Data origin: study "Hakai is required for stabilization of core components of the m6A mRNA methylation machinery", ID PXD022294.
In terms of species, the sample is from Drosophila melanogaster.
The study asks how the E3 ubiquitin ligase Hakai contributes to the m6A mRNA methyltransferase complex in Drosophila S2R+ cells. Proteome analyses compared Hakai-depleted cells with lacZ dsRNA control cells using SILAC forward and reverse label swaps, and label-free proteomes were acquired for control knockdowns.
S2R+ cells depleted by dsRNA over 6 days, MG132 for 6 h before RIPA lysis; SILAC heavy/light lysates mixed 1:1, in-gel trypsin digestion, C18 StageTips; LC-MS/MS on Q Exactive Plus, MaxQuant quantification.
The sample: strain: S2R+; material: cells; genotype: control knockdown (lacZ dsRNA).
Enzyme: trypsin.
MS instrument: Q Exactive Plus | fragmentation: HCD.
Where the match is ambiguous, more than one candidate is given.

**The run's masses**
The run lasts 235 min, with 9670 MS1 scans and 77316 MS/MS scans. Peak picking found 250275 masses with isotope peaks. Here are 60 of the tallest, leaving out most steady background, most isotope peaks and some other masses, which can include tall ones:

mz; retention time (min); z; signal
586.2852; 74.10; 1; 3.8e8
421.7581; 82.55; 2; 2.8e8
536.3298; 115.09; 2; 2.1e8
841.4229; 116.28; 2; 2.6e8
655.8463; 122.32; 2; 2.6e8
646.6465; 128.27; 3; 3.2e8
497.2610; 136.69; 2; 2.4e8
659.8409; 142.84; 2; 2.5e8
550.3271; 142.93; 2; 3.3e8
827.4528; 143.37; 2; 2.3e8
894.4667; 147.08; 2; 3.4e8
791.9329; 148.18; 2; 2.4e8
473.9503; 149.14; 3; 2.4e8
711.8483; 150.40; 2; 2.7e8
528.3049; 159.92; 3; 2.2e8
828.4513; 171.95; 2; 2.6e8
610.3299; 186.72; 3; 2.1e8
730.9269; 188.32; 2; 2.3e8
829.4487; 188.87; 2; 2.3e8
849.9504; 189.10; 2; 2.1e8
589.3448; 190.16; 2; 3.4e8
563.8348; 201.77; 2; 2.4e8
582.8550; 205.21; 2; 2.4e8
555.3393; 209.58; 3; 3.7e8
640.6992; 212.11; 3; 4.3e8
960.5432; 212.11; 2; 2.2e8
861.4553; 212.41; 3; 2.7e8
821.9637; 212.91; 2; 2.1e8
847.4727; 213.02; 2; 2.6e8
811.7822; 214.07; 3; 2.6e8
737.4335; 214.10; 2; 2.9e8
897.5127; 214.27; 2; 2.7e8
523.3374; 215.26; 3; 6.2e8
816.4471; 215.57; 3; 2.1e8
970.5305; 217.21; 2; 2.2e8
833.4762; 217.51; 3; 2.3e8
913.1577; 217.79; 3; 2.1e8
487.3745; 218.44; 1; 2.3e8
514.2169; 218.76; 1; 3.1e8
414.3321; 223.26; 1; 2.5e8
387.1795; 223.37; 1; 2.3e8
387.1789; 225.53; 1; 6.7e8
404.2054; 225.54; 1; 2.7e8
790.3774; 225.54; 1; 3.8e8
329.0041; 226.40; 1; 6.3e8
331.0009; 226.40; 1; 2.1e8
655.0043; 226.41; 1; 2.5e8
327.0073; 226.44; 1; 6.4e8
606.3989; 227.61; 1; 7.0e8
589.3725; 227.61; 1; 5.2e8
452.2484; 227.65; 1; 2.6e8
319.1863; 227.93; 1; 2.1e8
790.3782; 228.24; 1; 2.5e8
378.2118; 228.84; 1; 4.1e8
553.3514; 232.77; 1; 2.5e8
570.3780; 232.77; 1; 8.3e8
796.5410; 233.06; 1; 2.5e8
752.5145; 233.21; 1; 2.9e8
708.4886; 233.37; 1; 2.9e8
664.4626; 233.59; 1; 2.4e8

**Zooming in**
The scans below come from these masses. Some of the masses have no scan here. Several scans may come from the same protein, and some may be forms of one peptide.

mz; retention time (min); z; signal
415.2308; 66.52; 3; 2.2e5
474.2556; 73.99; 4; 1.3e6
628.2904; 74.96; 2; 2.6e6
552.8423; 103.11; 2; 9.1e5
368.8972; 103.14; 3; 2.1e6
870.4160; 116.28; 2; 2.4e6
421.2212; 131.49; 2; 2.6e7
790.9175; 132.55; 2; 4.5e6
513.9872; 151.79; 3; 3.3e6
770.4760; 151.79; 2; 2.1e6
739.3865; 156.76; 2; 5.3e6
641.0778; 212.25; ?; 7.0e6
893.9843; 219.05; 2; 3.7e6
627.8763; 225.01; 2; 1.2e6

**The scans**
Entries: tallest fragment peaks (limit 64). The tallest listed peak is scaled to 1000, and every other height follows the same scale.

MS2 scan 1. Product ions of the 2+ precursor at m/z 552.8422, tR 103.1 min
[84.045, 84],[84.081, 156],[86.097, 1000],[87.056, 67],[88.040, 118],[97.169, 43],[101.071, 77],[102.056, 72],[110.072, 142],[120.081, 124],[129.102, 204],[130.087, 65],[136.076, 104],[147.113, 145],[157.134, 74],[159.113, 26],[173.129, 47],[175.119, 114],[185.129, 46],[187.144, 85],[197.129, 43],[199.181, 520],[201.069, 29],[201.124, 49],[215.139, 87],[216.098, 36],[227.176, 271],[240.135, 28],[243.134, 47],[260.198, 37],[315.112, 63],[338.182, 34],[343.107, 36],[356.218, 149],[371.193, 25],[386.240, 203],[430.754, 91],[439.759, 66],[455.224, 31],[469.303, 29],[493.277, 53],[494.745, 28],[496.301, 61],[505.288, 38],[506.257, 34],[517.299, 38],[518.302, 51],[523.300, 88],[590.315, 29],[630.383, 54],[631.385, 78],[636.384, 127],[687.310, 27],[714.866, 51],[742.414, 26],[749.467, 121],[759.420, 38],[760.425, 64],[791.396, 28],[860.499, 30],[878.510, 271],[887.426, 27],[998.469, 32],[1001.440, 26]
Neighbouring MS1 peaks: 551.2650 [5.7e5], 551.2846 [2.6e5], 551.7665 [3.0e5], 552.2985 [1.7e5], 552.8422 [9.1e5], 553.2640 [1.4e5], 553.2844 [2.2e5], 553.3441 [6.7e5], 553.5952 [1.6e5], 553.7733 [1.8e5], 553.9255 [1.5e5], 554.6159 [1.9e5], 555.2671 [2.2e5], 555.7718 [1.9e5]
Ion assignments:
y1 +K: 147.113
y4 +PAA: 386.240
y5 +H: 523.300
y6 +I: 636.384
y7 +I: 749.467
y8 +E: 878.510
y8^2+: 439.759
y9^2+ +L: 496.301
b2 +LL: 227.176
b3 +E: 356.218
b4 +I: 469.303
y1-H2O: 129.102
y1-NH3: 130.087
y2-NH3: 201.124
y8-H2O: 860.499
y8-H2O^2+: 430.754
a2: 199.181
int LE-CO: 215.139
int PAA: 240.135
int LE: 243.134
int EIIH: 493.277
immonium E-H2O: 84.045
immonium K-NH3: 84.081
immonium L/I: 86.097
immonium E: 102.056
immonium H: 110.072
Peptide call: LLEIIHPAAK (confidence 99%)
Protein: T-complex protein 1 subunit eta (CCT7, Q9VHL2)

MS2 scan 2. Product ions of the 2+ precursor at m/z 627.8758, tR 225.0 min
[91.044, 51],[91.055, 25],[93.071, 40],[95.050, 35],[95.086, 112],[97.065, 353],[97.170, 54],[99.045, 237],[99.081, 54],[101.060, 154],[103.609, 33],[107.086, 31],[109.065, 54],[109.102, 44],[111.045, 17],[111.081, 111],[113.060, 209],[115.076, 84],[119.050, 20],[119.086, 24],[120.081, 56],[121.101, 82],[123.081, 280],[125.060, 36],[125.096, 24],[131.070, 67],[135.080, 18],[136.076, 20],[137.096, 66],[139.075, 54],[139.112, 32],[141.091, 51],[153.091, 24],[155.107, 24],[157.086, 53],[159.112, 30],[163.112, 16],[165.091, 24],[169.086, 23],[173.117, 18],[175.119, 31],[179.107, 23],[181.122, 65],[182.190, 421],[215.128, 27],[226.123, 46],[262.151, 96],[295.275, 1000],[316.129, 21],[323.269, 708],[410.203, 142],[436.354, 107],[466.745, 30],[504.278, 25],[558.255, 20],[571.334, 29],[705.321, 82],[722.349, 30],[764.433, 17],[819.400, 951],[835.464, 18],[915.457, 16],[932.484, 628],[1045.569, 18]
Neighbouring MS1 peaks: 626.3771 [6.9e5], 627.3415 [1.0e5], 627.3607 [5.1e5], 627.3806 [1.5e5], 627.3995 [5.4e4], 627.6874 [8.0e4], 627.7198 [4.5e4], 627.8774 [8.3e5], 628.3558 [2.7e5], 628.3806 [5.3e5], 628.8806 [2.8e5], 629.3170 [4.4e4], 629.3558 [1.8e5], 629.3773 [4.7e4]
Ion assignments: no assignments
Peptide call: unassigned

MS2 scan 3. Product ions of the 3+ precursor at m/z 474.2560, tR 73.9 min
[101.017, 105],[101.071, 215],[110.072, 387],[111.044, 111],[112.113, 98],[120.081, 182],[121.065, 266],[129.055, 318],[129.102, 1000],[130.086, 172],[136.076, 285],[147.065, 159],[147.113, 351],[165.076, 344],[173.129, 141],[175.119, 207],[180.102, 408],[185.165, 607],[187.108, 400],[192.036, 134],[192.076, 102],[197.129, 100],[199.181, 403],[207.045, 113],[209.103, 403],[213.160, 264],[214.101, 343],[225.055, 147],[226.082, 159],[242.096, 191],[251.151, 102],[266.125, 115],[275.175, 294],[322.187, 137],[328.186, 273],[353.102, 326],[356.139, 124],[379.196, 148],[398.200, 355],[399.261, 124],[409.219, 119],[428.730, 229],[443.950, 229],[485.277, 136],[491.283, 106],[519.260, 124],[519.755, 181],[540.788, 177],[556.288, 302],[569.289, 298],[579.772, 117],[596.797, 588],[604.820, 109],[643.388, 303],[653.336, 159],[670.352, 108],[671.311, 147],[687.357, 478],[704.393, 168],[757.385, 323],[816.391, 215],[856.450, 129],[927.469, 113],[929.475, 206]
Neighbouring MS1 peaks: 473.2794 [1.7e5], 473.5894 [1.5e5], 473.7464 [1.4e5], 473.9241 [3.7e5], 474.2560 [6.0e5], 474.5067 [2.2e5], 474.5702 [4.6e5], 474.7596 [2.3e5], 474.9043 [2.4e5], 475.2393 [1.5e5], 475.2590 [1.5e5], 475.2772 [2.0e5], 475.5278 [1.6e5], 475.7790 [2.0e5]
Ion assignments:
y1 +R: 175.119
y3 +FS: 409.219
y4 +F: 556.288
y5 +D: 671.311
y7 +QK: 927.469
y9^2+ +HQ: 596.797
y9^3+: 398.200
y10^2+ +I: 653.336
y8-H2O^2+: 519.260
y8-NH3^2+: 519.755
a2: 199.181
immonium Q: 101.071
immonium H: 110.072
immonium F: 120.081
Peptide call: LIHQQKDFFSR as its M+2 isotope (confidence 90%)
Protein: T-complex protein 1 subunit eta (CCT7, Q9VHL2)

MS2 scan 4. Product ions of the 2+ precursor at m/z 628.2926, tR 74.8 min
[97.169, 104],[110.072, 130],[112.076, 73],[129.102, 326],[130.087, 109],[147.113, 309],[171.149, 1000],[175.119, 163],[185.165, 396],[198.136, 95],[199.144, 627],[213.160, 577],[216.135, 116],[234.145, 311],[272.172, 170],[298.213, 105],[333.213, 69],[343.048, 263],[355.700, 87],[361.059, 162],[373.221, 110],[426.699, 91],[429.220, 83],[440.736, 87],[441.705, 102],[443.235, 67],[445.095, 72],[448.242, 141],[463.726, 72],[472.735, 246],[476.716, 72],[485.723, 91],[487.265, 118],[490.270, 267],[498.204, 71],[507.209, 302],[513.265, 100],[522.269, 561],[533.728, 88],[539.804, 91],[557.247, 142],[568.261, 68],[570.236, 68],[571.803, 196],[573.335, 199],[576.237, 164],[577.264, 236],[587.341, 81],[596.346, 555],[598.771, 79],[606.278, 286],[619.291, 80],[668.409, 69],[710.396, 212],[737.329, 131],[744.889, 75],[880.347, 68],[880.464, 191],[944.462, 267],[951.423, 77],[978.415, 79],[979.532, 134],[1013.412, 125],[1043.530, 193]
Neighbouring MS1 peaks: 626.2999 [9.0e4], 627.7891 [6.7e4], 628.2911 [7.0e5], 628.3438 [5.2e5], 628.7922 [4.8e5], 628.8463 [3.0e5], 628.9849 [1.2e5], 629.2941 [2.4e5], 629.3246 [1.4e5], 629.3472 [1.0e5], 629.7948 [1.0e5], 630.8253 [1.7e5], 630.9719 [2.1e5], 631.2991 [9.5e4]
Ion assignments: no assignments
Peptide call: none found
Part of the spectrum fits: LVVSM(+15.99)HSLTPR [z=2] - y1 175.119, b2 213.160, y2 272.172, y3 373.221, y5 573.335, y6 710.396, y8 944.462, y9 1043.530

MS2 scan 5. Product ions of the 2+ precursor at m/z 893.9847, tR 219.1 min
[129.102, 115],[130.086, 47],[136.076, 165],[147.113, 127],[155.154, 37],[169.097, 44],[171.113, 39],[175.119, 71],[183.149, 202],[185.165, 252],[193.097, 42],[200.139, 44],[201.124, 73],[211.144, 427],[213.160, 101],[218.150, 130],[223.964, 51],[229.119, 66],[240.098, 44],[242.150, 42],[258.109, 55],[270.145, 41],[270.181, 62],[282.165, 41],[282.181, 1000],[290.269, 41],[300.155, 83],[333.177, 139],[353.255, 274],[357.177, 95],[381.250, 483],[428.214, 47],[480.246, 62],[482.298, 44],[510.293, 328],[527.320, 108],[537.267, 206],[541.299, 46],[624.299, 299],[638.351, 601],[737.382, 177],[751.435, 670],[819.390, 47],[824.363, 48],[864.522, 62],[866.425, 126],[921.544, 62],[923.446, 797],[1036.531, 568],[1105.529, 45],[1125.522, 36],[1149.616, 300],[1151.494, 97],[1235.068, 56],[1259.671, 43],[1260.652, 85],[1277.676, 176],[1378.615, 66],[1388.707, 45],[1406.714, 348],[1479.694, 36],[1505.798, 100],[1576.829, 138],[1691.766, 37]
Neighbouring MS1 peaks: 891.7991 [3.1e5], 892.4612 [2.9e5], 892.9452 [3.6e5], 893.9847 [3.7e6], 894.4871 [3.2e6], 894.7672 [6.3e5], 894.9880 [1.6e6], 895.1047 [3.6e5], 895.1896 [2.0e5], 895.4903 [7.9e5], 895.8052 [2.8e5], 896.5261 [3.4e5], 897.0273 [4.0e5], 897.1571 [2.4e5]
Ion assignments: no assignments
Peptide call: not identified

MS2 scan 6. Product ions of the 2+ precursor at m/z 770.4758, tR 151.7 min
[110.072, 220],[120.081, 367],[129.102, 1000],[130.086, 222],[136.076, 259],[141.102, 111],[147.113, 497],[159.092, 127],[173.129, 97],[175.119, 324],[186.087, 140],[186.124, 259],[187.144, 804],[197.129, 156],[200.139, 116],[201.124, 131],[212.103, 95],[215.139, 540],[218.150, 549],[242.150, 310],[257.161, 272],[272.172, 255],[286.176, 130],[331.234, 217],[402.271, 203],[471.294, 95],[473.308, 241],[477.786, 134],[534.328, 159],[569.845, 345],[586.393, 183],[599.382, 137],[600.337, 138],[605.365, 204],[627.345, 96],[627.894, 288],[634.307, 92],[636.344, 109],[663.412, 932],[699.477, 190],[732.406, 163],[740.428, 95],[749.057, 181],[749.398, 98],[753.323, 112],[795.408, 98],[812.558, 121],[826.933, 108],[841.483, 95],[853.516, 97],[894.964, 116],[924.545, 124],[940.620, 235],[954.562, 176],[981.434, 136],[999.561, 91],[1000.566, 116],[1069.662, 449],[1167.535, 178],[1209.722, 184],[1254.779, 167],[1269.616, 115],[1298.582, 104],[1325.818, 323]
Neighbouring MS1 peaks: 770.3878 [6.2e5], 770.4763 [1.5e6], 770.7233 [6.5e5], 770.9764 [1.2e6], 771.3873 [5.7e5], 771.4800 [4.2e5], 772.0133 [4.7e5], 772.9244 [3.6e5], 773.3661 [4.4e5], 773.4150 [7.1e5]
Ion assignments:
y1 +K: 147.113
y2 +A: 218.150
y3 +I: 331.234
y4 +A: 402.271
y5 +A: 473.308
y6 +I: 586.393
y7 +L: 699.477
y8 +L: 812.558
y9 +Q: 940.620
y10 +E: 1069.662
y11^2+ +K: 599.382
y12 +G: 1254.779
y12^2+: 627.894
y13 +A: 1325.818
y13^2+: 663.412
b2 +TI: 215.139
b3 +A: 286.176
b5 +GK: 471.294
b6 +E: 600.337
b8 +QL: 841.483
b9 +L: 954.562
b9^2+: 477.786
b10^2+ +I: 534.328
b11^2+ +A: 569.845
b12 +A: 1209.722
b12^2+: 605.365
y1-H2O: 129.102
y1-NH3: 130.086
y2-H2O: 200.139
y2-NH3: 201.124
b2-H2O: 197.129
a2: 187.144
int GK: 186.124
int QL: 242.150
int AGK: 257.161
Peptide call: TIAGKEQLLIAAIAK (confidence 99%)
Protein: T-complex protein 1 subunit eta (CCT7, Q9VHL2)

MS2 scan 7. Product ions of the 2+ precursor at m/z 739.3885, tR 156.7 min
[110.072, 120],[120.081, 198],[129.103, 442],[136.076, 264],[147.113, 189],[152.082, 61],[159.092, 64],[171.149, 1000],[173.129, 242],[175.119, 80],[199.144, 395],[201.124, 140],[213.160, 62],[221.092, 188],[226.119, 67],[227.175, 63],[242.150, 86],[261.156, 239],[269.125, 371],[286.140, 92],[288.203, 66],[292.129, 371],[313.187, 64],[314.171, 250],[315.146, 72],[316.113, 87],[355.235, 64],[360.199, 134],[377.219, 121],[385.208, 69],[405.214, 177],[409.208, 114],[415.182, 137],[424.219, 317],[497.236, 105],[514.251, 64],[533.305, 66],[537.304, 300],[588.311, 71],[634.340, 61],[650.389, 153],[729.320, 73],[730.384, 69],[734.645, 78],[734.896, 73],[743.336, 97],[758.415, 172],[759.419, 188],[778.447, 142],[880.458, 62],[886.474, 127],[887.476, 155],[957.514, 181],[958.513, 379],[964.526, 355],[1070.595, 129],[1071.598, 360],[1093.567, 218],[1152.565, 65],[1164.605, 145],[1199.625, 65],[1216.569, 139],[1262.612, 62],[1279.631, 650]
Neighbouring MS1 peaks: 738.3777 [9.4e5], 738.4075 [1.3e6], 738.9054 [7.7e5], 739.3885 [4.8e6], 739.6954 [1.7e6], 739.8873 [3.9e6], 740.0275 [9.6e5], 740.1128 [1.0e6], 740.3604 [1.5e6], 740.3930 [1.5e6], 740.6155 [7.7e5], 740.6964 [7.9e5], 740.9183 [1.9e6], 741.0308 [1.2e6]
Ion assignments:
y1 +K: 147.113
y2 +N: 261.156
y3 +Y: 424.219
y4 +L: 537.304
y5 +I: 650.389
y6 +Q: 778.447
y7 +W: 964.526
y8 +E: 1093.567
y9 +A: 1164.605
y10 +D: 1279.631
b2 +VV: 199.144
b3 +D: 314.171
b4 +A: 385.208
b5 +E: 514.251
y1-H2O: 129.103
y10-NH3: 1262.612
a2: 171.149
parent-H2O^2+: 730.384
int IL: 227.175
int QI: 242.150
int VDA: 286.140
int WQ: 315.146
int DAE: 316.113
int QIL: 355.235
int VDAE: 415.182
immonium Y: 136.076
immonium W: 159.092
Peptide call: VVDAEWQILYNK (confidence 99%)
Protein: T-complex protein 1 subunit eta (CCT7, Q9VHL2)

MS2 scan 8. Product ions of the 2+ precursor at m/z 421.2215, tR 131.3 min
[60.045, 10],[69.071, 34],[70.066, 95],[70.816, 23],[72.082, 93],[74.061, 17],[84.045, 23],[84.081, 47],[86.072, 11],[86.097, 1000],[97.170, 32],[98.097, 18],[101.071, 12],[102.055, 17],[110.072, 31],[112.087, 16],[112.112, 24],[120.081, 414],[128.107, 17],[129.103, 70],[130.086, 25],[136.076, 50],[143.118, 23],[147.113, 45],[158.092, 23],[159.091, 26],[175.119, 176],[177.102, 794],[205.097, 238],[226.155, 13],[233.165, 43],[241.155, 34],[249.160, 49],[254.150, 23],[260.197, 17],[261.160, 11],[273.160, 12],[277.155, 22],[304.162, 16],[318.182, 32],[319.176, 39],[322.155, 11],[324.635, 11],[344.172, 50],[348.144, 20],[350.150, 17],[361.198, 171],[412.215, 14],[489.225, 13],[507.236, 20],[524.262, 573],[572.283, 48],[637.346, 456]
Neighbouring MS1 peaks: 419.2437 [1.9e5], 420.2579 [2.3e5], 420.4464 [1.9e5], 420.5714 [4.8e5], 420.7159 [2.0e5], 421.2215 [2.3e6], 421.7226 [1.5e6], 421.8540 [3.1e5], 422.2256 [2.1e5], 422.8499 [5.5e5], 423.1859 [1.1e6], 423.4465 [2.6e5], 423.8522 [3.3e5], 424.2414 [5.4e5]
Ion assignments: no assignments
Peptide call: none found

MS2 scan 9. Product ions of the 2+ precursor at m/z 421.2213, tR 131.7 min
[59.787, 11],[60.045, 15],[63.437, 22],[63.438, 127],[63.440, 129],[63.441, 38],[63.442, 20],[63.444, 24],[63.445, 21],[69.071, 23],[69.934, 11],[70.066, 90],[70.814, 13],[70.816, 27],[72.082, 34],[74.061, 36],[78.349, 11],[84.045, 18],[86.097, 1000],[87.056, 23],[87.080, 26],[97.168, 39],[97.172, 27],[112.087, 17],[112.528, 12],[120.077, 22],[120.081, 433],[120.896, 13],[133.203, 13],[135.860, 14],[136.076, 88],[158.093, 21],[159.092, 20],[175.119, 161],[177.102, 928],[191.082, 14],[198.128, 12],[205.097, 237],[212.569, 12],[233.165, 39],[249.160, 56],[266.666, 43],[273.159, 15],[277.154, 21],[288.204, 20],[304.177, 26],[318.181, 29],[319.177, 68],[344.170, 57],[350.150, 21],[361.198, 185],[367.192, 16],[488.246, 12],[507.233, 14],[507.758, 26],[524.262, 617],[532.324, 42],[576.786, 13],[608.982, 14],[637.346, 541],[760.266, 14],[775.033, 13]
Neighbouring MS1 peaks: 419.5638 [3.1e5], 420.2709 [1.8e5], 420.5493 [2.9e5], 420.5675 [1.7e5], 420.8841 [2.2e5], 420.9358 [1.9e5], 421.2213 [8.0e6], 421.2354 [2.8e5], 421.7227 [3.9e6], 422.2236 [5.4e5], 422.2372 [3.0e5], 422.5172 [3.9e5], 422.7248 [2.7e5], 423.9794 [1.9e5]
Ion assignments: no assignments
Peptide call: no peptide assigned

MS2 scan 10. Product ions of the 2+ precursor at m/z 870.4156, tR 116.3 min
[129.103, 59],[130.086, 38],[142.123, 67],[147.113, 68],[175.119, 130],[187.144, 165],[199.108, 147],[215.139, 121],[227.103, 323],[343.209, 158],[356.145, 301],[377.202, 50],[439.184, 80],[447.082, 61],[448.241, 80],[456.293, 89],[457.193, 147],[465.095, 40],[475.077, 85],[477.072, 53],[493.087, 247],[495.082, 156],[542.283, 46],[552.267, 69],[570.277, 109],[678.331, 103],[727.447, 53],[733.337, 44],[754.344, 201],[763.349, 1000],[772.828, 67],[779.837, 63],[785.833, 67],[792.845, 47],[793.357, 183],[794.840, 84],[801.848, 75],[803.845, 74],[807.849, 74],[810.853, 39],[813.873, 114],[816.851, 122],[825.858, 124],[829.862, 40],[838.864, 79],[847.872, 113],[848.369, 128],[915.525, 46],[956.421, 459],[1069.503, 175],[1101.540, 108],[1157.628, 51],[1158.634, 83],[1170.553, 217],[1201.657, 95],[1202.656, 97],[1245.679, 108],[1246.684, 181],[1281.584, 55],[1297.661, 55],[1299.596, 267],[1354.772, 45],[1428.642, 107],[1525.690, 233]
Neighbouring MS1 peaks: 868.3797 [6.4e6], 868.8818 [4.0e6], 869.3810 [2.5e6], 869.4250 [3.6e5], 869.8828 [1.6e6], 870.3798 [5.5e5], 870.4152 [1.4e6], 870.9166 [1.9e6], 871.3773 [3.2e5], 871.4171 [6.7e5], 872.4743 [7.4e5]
Ion assignments:
y1 +K: 147.113
y3 +TE: 377.202
y4 +A: 448.241
y6 +TE: 678.331
y7 +D: 793.357
y8 +Y: 956.421
y9 +L: 1069.503
y10 +T: 1170.553
y11 +E: 1299.596
y12 +E: 1428.642
y13 +P: 1525.690
y13^2+: 763.349
y14^2+ +T: 813.873
b2 +IT: 215.139
b5 +PEE: 570.277
y1-H2O: 129.103
y1-NH3: 130.086
y11-H2O: 1281.584
y13-H2O^2+: 754.344
b5-H2O: 552.267
a2: 187.144
a5: 542.283
int TP: 199.108
int PE: 227.103
int PEE: 356.145
int TPEE: 457.193
int PEETLY: 733.337
Peptide call: ITPEETLYDTEATEK (confidence 99%)
Protein: Septin-interacting protein 1 (sip1, Q9Y103)

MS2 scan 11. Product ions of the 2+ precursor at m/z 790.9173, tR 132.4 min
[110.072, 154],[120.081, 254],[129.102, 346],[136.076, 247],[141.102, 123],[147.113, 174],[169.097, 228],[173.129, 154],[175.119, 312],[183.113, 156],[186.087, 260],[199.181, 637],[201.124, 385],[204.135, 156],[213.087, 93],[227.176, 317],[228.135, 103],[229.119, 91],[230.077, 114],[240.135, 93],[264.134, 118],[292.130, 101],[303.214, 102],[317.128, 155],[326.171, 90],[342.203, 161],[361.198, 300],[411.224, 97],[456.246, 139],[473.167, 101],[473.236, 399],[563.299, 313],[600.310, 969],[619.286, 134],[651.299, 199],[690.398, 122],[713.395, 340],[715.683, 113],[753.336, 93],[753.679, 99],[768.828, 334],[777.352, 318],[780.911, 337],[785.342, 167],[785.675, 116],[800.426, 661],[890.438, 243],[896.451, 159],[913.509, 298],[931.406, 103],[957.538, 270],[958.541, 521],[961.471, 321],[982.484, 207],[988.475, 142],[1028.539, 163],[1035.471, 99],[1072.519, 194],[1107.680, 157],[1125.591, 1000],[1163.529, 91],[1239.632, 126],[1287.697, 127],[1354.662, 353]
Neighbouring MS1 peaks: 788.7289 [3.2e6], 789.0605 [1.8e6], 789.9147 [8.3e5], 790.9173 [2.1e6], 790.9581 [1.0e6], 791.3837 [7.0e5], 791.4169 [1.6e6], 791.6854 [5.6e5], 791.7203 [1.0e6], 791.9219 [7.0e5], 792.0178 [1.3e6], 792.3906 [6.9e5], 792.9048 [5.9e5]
Ion assignments:
y1 +R: 175.119
y5: 600.310
y6 +L: 713.395
y7 +S: 800.426
y8 +L: 913.509
y9 +D: 1028.539
y10 +P: 1125.591
y10^2+: 563.299
y11 +N: 1239.632
y12 +D: 1354.662
b2 +LI: 227.176
b3 +D: 342.203
b4 +N: 456.246
b6-NH3: 651.299
a2: 199.181
Peptide call: LIDNPDLSLPQAER (confidence 99%)
Protein: Septin-interacting protein 1 (sip1, Q9Y103)
Likely also present: EVPAAEDEKTNNLALSAEEWR [z=3] - b2 229.119, b3 326.171, y2 361.198, y4 619.286, y6 777.352, y7 890.438, y8 961.471

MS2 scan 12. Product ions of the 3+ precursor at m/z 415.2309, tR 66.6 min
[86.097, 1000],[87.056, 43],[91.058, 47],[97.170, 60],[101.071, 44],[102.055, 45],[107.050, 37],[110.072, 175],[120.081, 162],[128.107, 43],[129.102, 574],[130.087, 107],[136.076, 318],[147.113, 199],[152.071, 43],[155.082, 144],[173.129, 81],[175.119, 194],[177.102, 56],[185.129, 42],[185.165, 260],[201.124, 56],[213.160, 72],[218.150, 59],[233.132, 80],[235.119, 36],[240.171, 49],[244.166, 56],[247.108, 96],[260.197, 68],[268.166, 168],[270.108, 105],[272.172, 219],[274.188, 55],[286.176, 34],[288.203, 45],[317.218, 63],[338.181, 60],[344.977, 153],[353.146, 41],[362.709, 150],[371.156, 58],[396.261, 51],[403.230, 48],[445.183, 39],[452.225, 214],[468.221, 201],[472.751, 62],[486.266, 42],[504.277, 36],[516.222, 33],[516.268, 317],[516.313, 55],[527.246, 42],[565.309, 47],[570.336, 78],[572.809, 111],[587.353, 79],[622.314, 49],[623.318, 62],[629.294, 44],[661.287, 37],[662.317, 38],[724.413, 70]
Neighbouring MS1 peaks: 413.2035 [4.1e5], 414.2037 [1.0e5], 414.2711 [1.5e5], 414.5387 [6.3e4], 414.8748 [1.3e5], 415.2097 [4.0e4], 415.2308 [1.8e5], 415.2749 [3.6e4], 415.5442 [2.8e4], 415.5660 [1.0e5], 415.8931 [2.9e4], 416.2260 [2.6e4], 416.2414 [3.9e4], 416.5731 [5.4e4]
Ion assignments:
y1 +K: 147.113
y2 +A: 218.150
y4 +GQ: 403.230
y5 +L: 516.313
y6 +A: 587.353
y7 +H: 724.413
y7^2+: 362.709
y9^2+ +GY: 472.751
y10^2+ +S: 516.268
y11^2+ +L: 572.809
b2 +VL: 213.160
y1-H2O: 129.102
y1-NH3: 130.087
y2-NH3: 201.124
a2: 185.165
int AL: 185.129
int SGYH: 445.183
immonium L/I: 86.097
immonium Q: 101.071
immonium H: 110.072
immonium Y: 136.076
Peptide call: VLSGYHALGQAK (confidence 99%)
Protein: Septin-interacting protein 1 (sip1, Q9Y103)

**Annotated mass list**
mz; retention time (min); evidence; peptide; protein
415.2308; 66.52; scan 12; VLSGYHALGQAK; sip1
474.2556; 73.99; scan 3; LIHQQKDFFSR as its M+2 isotope; CCT7
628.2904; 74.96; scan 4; not assigned; -
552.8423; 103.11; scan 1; LLEIIHPAAK; CCT7
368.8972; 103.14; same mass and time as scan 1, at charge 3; LLEIIHPAAK; CCT7
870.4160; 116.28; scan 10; ITPEETLYDTEATEK; sip1
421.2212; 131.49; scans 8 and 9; not assigned; -
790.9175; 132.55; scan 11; LIDNPDLSLPQAER; sip1
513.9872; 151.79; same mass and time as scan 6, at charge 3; TIAGKEQLLIAAIAK; CCT7
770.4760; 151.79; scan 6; TIAGKEQLLIAAIAK; CCT7
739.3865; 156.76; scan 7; VVDAEWQILYNK; CCT7
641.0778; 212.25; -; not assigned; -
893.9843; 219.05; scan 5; not assigned; -
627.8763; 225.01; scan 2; not assigned; -

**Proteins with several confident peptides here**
- Scans 1, 3, 6 and 7: 4 peptides of T-complex protein 1 subunit eta (CCT7, Q9VHL2). These scans cover residues 67-76, 166-176, 265-276 and 425-439 of its 544 residues.
- Scans 10, 11 and 12: 3 peptides of Septin-interacting protein 1 (sip1, Q9Y103). These scans cover residues 306-332 and 408-421 of its 839 residues.